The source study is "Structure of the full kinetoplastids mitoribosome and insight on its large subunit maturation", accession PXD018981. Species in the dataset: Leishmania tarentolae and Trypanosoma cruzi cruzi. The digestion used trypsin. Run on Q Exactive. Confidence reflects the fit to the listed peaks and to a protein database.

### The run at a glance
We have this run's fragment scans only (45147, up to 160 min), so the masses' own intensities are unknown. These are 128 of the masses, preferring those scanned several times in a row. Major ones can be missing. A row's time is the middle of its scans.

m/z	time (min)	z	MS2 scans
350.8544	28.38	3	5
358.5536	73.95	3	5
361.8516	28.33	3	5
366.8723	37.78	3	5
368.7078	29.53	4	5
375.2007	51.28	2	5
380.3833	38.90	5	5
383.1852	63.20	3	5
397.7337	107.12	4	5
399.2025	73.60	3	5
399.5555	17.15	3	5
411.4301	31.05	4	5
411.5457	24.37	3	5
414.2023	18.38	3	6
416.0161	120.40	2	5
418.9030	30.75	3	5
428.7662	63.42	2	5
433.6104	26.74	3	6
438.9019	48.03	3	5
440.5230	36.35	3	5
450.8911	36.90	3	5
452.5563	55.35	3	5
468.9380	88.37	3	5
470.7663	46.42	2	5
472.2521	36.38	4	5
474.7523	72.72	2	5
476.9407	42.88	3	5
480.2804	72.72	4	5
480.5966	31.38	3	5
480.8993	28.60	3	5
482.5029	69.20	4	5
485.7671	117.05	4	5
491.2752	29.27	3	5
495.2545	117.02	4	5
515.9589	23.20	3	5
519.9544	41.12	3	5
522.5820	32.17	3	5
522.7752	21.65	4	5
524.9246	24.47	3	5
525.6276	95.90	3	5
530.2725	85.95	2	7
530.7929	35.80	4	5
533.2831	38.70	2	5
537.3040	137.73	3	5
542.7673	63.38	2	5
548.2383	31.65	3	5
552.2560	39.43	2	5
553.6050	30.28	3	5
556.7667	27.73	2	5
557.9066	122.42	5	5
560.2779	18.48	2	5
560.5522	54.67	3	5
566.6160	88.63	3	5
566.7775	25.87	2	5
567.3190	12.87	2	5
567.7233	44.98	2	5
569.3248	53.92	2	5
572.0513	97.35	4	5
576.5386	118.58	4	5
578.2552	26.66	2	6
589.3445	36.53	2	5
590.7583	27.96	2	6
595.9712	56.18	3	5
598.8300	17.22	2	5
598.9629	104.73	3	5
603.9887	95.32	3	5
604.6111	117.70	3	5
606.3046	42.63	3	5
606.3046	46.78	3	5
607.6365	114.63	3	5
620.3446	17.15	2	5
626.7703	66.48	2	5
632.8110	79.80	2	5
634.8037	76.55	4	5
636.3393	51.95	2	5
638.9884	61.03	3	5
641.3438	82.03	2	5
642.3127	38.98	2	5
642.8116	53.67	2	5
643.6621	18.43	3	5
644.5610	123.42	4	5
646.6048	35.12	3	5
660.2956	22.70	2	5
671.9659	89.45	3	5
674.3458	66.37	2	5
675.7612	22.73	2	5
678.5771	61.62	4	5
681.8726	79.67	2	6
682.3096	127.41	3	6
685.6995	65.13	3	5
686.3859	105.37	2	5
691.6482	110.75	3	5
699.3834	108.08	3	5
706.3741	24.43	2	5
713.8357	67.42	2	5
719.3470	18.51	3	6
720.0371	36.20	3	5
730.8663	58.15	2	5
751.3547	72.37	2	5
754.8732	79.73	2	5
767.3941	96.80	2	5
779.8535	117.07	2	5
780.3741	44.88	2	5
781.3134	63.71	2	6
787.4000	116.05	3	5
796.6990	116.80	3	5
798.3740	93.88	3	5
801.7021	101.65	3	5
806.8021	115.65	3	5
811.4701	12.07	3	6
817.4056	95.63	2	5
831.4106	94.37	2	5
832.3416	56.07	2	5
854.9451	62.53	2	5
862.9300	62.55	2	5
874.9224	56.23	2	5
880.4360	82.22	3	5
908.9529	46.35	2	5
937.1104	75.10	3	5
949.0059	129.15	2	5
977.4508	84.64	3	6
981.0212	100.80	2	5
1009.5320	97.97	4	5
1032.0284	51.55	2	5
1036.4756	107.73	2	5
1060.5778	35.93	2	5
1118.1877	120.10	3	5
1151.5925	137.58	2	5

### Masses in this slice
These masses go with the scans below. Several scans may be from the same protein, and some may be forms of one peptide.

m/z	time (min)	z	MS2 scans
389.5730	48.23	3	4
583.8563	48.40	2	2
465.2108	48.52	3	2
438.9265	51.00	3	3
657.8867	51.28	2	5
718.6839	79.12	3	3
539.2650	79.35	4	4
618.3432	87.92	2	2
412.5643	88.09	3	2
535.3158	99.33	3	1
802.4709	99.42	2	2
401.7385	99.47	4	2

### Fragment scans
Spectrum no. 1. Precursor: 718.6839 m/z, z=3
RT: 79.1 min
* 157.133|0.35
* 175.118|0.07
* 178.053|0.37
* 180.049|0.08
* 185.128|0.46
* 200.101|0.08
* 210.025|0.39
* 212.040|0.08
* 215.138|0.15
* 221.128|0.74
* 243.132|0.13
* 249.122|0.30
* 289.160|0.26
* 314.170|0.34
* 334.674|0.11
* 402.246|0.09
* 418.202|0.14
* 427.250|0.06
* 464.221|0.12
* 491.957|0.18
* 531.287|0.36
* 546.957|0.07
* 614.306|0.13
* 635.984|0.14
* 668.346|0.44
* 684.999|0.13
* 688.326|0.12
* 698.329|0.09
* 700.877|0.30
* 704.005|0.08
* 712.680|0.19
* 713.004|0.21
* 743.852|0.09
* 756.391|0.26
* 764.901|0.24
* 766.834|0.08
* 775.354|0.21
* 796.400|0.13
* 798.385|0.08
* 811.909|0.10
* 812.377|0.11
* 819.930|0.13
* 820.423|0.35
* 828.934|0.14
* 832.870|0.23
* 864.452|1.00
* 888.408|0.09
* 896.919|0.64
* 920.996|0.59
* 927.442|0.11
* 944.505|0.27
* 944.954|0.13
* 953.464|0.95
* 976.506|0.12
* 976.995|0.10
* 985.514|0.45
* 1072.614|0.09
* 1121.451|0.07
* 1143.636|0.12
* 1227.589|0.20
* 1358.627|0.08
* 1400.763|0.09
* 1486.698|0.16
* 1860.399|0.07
Proposed peptide: TFIKDRYTSDMQHIENR
Conf.: secure, 99%
Runners-up: none found
From: Uncharacterized protein (C3747_33g76, A0A2V2X350, Trypanosoma cruzi)
Peak labels:
y15(2+) 953.46
a2 221.13
y14(2+) 896.92
y5 668.35
y4 531.29
b2 249.12
y2 289.16
y13(2+) 832.87
prec-NH3(3+) 713.00
y12(2+) 775.35
b10 1227.59
prec-H2O(3+) 712.68
b12 1486.70
internal IE-CO 215.14
y3 418.20
b10(2+) 614.31
y6 796.40
y16(3+) 685.00
y15-NH3(2+) 944.95
internal IE 243.13
y7(2+) 464.22
y5(2+) 334.67
b13(2+) 812.38
y7 927.44
b12(2+) 743.85
y14-NH3(2+) 888.41
y12-NH3(2+) 766.83
b11 1358.63
y1 175.12
Probable second peptide in the scan: ALEIAQQGAEAKGLEKDNLR/3 at m/z 718.72, with b2 185.13, b3 314.17, y3 402.25, b4 427.25, y8 944.51, y10 1143.64

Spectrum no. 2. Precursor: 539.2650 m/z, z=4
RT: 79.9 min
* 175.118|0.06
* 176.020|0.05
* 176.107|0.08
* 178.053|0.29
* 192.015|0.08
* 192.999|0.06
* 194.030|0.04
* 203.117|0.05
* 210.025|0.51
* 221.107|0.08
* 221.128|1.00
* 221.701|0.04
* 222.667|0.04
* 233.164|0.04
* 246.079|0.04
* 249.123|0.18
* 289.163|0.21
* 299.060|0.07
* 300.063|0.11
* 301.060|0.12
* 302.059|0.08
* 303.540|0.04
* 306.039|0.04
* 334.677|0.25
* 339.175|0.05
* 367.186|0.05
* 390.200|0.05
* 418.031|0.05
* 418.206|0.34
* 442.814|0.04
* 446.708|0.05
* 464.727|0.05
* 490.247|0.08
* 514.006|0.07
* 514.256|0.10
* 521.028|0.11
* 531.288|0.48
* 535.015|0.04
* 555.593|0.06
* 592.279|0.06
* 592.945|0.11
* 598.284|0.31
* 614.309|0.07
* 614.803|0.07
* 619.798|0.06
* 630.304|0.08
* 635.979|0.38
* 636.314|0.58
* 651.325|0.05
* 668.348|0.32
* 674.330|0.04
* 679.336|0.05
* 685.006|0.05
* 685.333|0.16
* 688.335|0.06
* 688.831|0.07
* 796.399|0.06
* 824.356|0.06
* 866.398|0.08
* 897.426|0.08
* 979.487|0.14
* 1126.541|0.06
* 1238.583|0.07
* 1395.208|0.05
The same neutral mass as scan 1, in a different charge state. The peaks in common include scan 1's y1, y2, y3, y4, y5, y5(2+), y6 and y16(3+).
Proposed peptide: TFIKDRYTSDMQHIENR
Conf.: secure, 99%
Runners-up: none found
From: Uncharacterized protein (C3747_33g76, A0A2V2X350, Trypanosoma cruzi)
Peak labels:
a2 221.13
y15(3+) iso1 636.31
y4 531.29
y15(3+) 635.98
y3 418.21
y5 668.35
y14(3+) 598.28
y5(2+) 334.68
y2 289.16
b2 249.12
y4-NH3 514.26
b10(2+) 614.31
y16(4+) 514.01
y13-NH3(2+) 824.36
y1 175.12
y6 796.40
y13(3+) 555.59
y5-NH3 651.33
y16(3+) 685.01
y6-NH3(2+) 390.20
prec-NH3(4+) 535.02

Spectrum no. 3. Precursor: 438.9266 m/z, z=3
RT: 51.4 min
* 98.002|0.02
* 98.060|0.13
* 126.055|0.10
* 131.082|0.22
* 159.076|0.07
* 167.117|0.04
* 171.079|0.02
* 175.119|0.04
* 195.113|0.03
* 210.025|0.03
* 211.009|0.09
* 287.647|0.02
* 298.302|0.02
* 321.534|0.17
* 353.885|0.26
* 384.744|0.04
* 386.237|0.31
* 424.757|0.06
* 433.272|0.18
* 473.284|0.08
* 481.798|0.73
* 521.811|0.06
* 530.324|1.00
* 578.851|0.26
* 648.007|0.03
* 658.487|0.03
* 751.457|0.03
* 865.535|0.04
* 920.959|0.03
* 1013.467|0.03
Proposed peptide: SAPPPPGLRPVAR
Conf.: secure, 99%
Runners-up: none found
From: Uncharacterized protein (C3747_33g76, A0A2V2X350, Trypanosoma cruzi)
Peak labels:
y10(2+) 530.32
y9(2+) 481.80
y11(3+) 386.24
y11(2+) 578.85
y10(3+) 353.89
a2 131.08
y8(2+) 433.27
y9-NH3(2+) 473.28
b2 159.08
y10-NH3(2+) 521.81
y8-NH3(2+) 424.76
y1 175.12
y8 865.54
y7(2+) 384.74
internal PP-CO 167.12
internal PP 195.11
y7-NH3 751.46

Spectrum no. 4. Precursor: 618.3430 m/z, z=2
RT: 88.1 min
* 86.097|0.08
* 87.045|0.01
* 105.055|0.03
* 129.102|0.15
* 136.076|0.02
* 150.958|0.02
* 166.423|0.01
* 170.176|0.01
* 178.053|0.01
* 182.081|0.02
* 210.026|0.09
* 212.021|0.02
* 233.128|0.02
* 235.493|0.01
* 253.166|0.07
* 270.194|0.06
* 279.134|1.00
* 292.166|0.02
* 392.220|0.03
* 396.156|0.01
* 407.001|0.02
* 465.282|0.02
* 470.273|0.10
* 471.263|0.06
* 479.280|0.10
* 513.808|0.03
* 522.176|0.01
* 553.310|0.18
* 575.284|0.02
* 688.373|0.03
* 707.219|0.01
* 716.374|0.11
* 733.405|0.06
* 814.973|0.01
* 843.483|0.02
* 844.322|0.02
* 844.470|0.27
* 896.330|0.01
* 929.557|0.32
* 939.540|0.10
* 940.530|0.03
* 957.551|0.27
Proposed peptide: LRPADYKIPY
Conf.: secure, 99%
Runners-up: none found
From: Uncharacterized protein (C3747_33g76, A0A2V2X350, Trypanosoma cruzi)
Peak labels:
y2 279.13
a8 929.56
b8 957.55
b7 844.47
b5 553.31
b6 716.37
b8-H2O(2+) 470.27
b8-H2O 939.54
b8(2+) 479.28
imm(L/I) 86.10
b2-NH3 253.17
b2 270.19
b8-NH3 940.53
y3 392.22
a6 688.37
internal PADYK 575.28
imm(Y) 136.08
internal YK 292.17
y1 182.08

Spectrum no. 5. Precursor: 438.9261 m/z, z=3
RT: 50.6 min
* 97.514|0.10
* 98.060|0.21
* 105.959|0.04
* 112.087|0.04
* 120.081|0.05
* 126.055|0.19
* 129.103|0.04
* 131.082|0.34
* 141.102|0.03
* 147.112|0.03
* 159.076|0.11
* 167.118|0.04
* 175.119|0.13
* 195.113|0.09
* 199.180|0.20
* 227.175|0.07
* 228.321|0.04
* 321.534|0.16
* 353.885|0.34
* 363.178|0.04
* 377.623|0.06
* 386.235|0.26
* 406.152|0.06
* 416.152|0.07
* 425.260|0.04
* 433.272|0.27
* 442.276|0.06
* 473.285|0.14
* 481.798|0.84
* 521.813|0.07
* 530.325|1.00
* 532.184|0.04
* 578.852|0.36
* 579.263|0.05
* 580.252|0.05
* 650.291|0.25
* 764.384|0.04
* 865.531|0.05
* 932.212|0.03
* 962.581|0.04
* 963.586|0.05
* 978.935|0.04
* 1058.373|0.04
Same precursor as scan 3. The peaks in common include that scan's y1, y8, y8(2+), y9(2+), y10(2+), y10(3+), y11(2+) and y11(3+).
Proposed peptide: SAPPPPGLRPVAR
Conf.: secure, 99%
Runners-up: none found
From: Uncharacterized protein (C3747_33g76, A0A2V2X350, Trypanosoma cruzi)
Peak labels:
y10(2+) 530.33
y9(2+) 481.80
y11(2+) 578.85
y10(3+) 353.89
a2 131.08
y8(2+) 433.27
y11(3+) 386.24
y9-NH3(2+) 473.29
y1 175.12
b2 159.08
internal PP 195.11
y10-NH3(2+) 521.81
y4 442.28
y9 iso1 963.59
y8 865.53
imm(R-NH3) 112.09
y9 962.58
internal PP-CO 167.12

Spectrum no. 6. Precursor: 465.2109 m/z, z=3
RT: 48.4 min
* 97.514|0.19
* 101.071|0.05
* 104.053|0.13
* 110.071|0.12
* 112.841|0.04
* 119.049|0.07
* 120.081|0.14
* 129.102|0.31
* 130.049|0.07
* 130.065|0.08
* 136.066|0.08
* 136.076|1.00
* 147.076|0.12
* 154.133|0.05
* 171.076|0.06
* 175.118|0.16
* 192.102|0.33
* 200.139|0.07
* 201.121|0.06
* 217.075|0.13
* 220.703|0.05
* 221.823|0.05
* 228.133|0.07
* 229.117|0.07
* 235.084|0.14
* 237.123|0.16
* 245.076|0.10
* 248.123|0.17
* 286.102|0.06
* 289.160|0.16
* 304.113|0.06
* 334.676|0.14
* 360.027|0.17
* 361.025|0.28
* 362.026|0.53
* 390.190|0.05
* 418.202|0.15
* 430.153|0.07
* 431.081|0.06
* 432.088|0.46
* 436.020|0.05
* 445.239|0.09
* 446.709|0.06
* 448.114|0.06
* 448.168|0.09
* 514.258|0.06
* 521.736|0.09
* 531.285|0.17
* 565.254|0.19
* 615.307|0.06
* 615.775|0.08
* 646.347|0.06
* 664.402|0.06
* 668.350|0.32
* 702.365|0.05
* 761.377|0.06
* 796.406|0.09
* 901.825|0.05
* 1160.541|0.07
Against scan 1, this peptide measures about 760.42 Da lighter. Shared peaks include scan 1's y1, y2, y3, y4, y5, y5(2+) and y6.
Proposed peptide: YTSDMQHIENR
Conf.: secure, 99%
Runners-up: none found
From: Uncharacterized protein (C3747_33g76, A0A2V2X350, Trypanosoma cruzi)
Peak labels:
imm(Y) 136.08
y5 668.35
y9(2+) 565.25
y4 531.29
y1 175.12
y2 289.16
a2 237.12
y3 418.20
y5(2+) 334.68
imm(M) 104.05
imm(H) 110.07
y8(2+) 521.74
y6 796.41
y10(2+) 615.78
internal TSD 304.11
y4-NH3 514.26
internal TSD-H2O 286.10
y6-NH3(2+) 390.19
imm(Q) 101.07

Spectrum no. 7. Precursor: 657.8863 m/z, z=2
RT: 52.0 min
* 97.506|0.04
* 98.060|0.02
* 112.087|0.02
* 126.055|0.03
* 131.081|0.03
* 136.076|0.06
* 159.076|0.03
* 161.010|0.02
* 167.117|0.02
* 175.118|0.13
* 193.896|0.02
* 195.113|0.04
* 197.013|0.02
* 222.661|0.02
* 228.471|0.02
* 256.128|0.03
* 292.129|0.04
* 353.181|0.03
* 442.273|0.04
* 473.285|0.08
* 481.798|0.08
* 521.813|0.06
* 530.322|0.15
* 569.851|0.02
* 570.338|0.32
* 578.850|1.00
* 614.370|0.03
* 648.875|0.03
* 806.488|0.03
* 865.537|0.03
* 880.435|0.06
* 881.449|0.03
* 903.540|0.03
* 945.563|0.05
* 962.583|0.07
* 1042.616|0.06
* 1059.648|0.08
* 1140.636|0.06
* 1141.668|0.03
The same neutral mass as scan 3, in a different charge state. Shared peaks include scan 3's b2, y1, y8, y9(2+), y10(2+) and y11(2+).
Proposed peptide: SAPPPPGLRPVAR
Conf.: secure, 99%
Runners-up: none found
From: Uncharacterized protein (C3747_33g76, A0A2V2X350, Trypanosoma cruzi)
Peak labels:
y11(2+) 578.85
y11-NH3(2+) 570.34
y10(2+) 530.32
y1 175.12
y10 1059.65
y9(2+) 481.80
y9-NH3(2+) 473.29
y9 962.58
y10-NH3 1042.62
y10-NH3(2+) 521.81
b12 1140.64
y9-NH3 945.56
y4 442.27
internal PP 195.11
b3 256.13
a2 131.08
y8 865.54
b4 353.18
y12(2+) 614.37
prec-H2O(2+) 648.88
b2 159.08
internal PP-CO 167.12
imm(R-NH3) 112.09

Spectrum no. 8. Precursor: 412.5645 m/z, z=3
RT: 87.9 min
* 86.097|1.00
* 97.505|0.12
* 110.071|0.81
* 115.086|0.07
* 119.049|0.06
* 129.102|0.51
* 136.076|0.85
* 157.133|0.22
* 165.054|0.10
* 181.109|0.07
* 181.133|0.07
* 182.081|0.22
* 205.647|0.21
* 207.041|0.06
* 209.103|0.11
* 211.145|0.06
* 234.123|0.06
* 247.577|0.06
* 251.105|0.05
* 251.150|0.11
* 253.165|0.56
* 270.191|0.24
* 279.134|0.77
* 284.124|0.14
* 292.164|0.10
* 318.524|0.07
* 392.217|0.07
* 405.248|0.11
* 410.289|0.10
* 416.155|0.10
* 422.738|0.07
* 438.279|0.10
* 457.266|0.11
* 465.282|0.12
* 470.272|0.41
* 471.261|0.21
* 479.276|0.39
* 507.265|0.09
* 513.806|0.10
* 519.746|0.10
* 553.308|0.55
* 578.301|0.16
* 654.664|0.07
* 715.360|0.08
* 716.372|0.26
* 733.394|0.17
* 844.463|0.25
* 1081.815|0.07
Same neutral mass as scan 4, in a different charge state and at about the same time. The peaks in common include scan 4's b2, b5, b6, b7, b8(2+), y1, y2 and y3.
Proposed peptide: LRPADYKIPY
Conf.: secure, 99%
Runners-up: none found
From: Uncharacterized protein (C3747_33g76, A0A2V2X350, Trypanosoma cruzi)
Peak labels:
imm(L/I) 86.10
imm(Y) 136.08
y2 279.13
b2-NH3 253.17
b5 553.31
b8-H2O(2+) 470.27
b8(2+) 479.28
b6 716.37
b7 844.46
b2 270.19
y1 182.08
internal PAD 284.12
internal YKI 405.25
b4 438.28
internal YK 292.16
a4 410.29
y3 392.22
b7(2+) 422.74
internal IP 211.15

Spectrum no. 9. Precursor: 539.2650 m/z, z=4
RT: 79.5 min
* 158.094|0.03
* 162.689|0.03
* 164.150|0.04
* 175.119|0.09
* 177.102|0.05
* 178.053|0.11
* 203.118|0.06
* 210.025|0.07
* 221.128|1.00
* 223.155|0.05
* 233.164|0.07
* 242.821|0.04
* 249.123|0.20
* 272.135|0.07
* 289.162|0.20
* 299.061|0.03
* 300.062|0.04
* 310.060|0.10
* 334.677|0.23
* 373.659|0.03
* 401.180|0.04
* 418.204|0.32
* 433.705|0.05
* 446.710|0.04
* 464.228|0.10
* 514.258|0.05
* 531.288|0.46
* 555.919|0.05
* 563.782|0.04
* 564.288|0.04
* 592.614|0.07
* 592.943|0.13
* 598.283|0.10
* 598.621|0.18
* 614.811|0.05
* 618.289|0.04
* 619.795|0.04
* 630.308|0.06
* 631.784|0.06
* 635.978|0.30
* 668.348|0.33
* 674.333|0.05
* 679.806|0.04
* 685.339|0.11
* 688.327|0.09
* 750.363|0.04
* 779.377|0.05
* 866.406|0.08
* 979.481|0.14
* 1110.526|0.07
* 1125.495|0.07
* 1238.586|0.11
Same precursor as scan 2 and at about the same time. Recurring here: that scan's y1, y2, y3, y4, y5, y5(2+), y14(3+) and y15(3+).
Proposed peptide: TFIKDRYTSDMQHIENR
Conf.: secure, 99%
Runners-up: none found
From: Uncharacterized protein (C3747_33g76, A0A2V2X350, Trypanosoma cruzi)
Peak labels:
a2 221.13
y4 531.29
y5 668.35
y3 418.20
y15(3+) 635.98
y5(2+) 334.68
y2 289.16
b2 249.12
y14(3+) iso1 598.62
y14(3+) 598.28
y7(2+) 464.23
y1 175.12
y2-NH3 272.14
y6-NH3 779.38
y4-NH3 514.26
y3-NH3 401.18
y1-NH3 158.09

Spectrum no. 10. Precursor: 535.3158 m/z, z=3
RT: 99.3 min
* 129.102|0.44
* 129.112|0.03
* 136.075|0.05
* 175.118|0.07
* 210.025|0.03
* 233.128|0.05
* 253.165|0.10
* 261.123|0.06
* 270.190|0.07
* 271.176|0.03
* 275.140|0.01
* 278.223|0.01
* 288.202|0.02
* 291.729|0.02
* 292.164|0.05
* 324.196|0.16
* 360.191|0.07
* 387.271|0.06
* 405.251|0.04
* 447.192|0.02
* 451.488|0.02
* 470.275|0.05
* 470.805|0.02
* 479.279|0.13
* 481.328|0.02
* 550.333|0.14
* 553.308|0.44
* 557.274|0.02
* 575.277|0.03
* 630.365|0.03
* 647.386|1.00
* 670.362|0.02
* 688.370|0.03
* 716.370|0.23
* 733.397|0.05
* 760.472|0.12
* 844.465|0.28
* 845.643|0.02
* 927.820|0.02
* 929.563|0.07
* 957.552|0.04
Relative to scan 8, this peptide measures about 368.25 Da heavier. Recurring here: scan 8's b2, b5, b6, b7 and b8(2+). Moved by the same mass: that scan's y1 to 550.33 (y4 here), y2 to 647.39 (y5 here), y3 to 760.47 (y6 here).
Proposed peptide: LRPADYKIPYVLR
Conf.: secure, 99%
Runners-up: none found
From: Uncharacterized protein (C3747_33g76, A0A2V2X350, Trypanosoma cruzi)
Peak labels:
y5 647.39
b5 553.31
b7 844.47
b6 716.37
y5(2+) 324.20
y4 550.33
b8(2+) 479.28
y6 760.47
b2-NH3 253.17
y1 175.12
internal PYV 360.19
b2 270.19
internal PY 261.12
y3 387.27
internal YK 292.16
internal PY-CO 233.13
b8-H2O(2+) 470.28
imm(Y) 136.08
b8 957.55
internal YKI 405.25
y2-NH3 271.18
imm(R) 129.11
y5-NH3 630.37
internal PADYK 575.28
y2 288.20

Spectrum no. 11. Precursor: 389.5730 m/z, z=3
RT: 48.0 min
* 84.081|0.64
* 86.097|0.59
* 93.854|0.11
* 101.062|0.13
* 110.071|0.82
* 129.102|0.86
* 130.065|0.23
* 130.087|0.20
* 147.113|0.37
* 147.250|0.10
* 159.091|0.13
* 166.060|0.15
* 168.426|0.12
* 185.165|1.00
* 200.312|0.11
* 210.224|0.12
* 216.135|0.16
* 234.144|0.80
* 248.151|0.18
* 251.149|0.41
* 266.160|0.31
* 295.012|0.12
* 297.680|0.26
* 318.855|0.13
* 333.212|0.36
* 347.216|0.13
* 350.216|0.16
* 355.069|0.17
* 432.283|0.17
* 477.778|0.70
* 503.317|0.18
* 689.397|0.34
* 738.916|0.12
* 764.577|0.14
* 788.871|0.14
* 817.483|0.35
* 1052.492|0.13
Proposed peptide: VLHKWAVVSK
Conf.: secure, 99%
Runners-up: none found
From: Uncharacterized protein (C3747_33g76, A0A2V2X350, Trypanosoma cruzi)
Peak labels:
a2 185.17
y1-H2O 129.10
imm(H) 110.07
y2 234.14
y8(2+) 477.78
imm(K-NH3) 84.08
imm(L/I) 86.10
internal LH 251.15
y1 147.11
y3 333.21
y7 817.48
y6 689.40
internal HK 266.16
y1-NH3 130.09
y5 503.32
y4 432.28
b3 350.22
y2-H2O 216.14
imm(W) 159.09
y8(3+) 318.86

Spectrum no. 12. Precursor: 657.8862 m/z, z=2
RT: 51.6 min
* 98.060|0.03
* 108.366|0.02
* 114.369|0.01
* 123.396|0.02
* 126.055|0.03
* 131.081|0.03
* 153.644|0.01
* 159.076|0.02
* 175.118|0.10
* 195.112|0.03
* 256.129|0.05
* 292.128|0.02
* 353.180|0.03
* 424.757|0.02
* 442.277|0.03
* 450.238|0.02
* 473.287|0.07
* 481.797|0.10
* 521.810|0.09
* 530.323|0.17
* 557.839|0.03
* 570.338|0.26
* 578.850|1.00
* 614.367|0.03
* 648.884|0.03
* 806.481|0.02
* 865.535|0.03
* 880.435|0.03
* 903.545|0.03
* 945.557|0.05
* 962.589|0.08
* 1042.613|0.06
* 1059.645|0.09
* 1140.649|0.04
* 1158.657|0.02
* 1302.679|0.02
The same neutral mass as scan 3, at another charge and at about the same time. Recurring here: scan 3's b2, y1, y8, y9(2+), y10(2+) and y11(2+).
Proposed peptide: SAPPPPGLRPVAR
Conf.: secure, 99%
Runners-up: none found
From: Uncharacterized protein (C3747_33g76, A0A2V2X350, Trypanosoma cruzi)
Peak labels:
y11(2+) 578.85
y11-NH3(2+) 570.34
y10(2+) 530.32
y1 175.12
y9(2+) 481.80
y10-NH3(2+) 521.81
y10 1059.65
y9 962.59
y9-NH3(2+) 473.29
y10-NH3 1042.61
b3 256.13
y9-NH3 945.56
b12 1140.65
y12(2+) 614.37
internal PP 195.11
b4 353.18
y8 865.54
prec-H2O(2+) 648.88
a2 131.08
y4 442.28
y8-NH3(2+) 424.76
b2 159.08
b5 450.24

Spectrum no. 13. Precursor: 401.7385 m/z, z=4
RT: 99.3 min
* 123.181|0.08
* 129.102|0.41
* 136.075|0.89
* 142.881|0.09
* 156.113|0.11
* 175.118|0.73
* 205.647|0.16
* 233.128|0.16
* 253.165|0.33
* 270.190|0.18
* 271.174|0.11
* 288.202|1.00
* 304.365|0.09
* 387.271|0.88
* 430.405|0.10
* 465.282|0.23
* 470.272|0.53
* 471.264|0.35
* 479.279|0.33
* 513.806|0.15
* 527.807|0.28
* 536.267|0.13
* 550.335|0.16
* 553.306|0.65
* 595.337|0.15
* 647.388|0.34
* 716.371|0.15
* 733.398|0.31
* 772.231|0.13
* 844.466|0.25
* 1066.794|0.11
Same neutral mass as scan 10, at another charge and at about the same time. Shared peaks include scan 10's b6, b7, b8(2+), y1, y2, y3, y4 and y5.
Proposed peptide: LRPADYKIPYVLR
Conf.: secure, 99%
Runners-up: none found
From: Uncharacterized protein (C3747_33g76, A0A2V2X350, Trypanosoma cruzi)
Peak labels:
y2 288.20
imm(Y) 136.08
y3 387.27
y1 175.12
b5 553.31
b8-H2O(2+) 470.27
y5 647.39
b8(2+) 479.28
b2-NH3 253.17
b9(2+) 527.81
b7 844.47
b2 270.19
y4 550.34
b6 716.37
y2-NH3 271.17

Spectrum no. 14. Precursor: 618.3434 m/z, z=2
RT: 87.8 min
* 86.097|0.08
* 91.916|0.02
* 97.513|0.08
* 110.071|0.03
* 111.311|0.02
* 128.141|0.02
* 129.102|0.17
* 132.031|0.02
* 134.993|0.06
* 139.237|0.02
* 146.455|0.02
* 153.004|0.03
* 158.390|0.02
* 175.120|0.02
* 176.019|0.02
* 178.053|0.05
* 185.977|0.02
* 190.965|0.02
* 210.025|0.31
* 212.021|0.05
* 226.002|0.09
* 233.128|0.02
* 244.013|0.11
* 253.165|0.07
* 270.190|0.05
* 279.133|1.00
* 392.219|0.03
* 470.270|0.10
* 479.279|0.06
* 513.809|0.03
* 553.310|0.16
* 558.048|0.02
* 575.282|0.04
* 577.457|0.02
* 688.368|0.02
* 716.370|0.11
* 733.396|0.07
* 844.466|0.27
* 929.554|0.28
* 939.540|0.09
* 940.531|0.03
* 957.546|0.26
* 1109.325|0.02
Same neutral mass as scan 8, at another charge and at about the same time. Shared peaks include that scan's b2, b5, b6, b7, b8(2+), y2 and y3.
Proposed peptide: LRPADYKIPY
Conf.: secure, 99%
Runners-up: none found
From: Uncharacterized protein (C3747_33g76, A0A2V2X350, Trypanosoma cruzi)
Peak labels:
y2 279.13
a8 929.55
b7 844.47
b8 957.55
b5 553.31
b6 716.37
b8-H2O(2+) 470.27
b8-H2O 939.54
imm(L/I) 86.10
b2-NH3 253.17
b8(2+) 479.28
b2 270.19
internal PADYK 575.28
y3 392.22
b8-NH3 940.53
internal PADYKI 688.37

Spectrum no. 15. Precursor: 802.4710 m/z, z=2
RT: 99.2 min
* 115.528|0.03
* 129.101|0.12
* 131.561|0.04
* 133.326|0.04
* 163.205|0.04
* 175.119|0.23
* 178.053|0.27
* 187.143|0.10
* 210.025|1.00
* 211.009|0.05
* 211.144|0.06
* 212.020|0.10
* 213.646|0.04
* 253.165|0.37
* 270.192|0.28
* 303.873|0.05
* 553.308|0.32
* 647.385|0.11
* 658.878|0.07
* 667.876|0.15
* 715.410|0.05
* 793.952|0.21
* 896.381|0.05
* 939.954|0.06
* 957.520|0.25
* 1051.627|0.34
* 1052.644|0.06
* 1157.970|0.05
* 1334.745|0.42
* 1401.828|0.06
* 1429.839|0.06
Same neutral mass as scan 10, at another charge and at about the same time. Shared peaks include scan 10's b2, b5, y1 and y5.
Proposed peptide: LRPADYKIPYVLR
Conf.: probable, 90%
Runners-up: none found
From: Uncharacterized protein (C3747_33g76, A0A2V2X350, Trypanosoma cruzi)
Peak labels:
y11 1334.75
b2-NH3 253.17
y8 1051.63
b5 553.31
b2 270.19
y1 175.12
prec-NH3(2+) 793.95
y11(2+) 667.88
y5 647.39
internal IP 211.14
b12(2+) 715.41

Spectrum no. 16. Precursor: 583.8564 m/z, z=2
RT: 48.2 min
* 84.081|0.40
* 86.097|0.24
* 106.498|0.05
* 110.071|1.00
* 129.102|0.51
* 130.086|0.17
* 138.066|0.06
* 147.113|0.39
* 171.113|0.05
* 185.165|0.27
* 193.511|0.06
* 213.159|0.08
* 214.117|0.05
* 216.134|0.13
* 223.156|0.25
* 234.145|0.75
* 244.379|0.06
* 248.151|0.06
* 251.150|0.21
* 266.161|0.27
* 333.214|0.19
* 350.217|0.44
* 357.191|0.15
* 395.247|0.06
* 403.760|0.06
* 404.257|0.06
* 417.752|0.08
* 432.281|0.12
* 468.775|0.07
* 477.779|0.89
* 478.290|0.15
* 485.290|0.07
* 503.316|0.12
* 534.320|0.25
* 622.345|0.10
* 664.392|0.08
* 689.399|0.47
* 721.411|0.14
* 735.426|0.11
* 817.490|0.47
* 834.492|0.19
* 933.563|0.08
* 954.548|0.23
Same neutral mass as scan 11, in a different charge state and at about the same time. Shared peaks include scan 11's y1, y2, y3, y4, y5, y6, y7 and y8(2+).
Proposed peptide: VLHKWAVVSK
Conf.: secure, 99%
Runners-up: none found
From: Uncharacterized protein (C3747_33g76, A0A2V2X350, Trypanosoma cruzi)
Peak labels:
imm(H) 110.07
y8(2+) 477.78
y2 234.15
y1-H2O 129.10
y7 817.49
y6 689.40
b3 350.22
imm(K-NH3) 84.08
y1 147.11
internal HK 266.16
a2 185.17
internal LH-CO 223.16
y9(2+) 534.32
imm(L/I) 86.10
y8 954.55
internal LH 251.15
y3 333.21
b7 834.49
y1-NH3 130.09
internal WAV 357.19
y2-H2O 216.13
y5 503.32
y4 432.28
b6 735.43
b7(2+) 417.75
b8 933.56
b2 213.16
b5 664.39
y8-H2O(2+) 468.78
internal KWAV 485.29
internal AV 171.11

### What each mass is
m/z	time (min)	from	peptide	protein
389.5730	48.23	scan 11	VLHKWAVVSK	Uncharacterized protein (A0A2V2X350)
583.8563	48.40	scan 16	VLHKWAVVSK	Uncharacterized protein (A0A2V2X350)
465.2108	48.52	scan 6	YTSDMQHIENR	Uncharacterized protein (A0A2V2X350)
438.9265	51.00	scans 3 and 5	SAPPPPGLRPVAR	Uncharacterized protein (A0A2V2X350)
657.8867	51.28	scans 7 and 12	SAPPPPGLRPVAR	Uncharacterized protein (A0A2V2X350)
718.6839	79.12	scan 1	TFIKDRYTSDMQHIENR	Uncharacterized protein (A0A2V2X350)
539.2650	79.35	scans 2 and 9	TFIKDRYTSDMQHIENR	Uncharacterized protein (A0A2V2X350)
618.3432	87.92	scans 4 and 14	LRPADYKIPY	Uncharacterized protein (A0A2V2X350)
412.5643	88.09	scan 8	LRPADYKIPY	Uncharacterized protein (A0A2V2X350)
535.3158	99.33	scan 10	LRPADYKIPYVLR	Uncharacterized protein (A0A2V2X350)
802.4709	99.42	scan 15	LRPADYKIPYVLR	Uncharacterized protein (A0A2V2X350)
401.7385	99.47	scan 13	LRPADYKIPYVLR	Uncharacterized protein (A0A2V2X350)

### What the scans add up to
- Scans 1, 2, 3, 4, 5, 6, 7, 8, 9, 10, 11, 12, 13, 14, 15 and 16: 6 peptides of Uncharacterized protein (C3747_33g76, A0A2V2X350, Trypanosoma cruzi). These scans cover residues 2-24 and 32-61 of its 185 residues.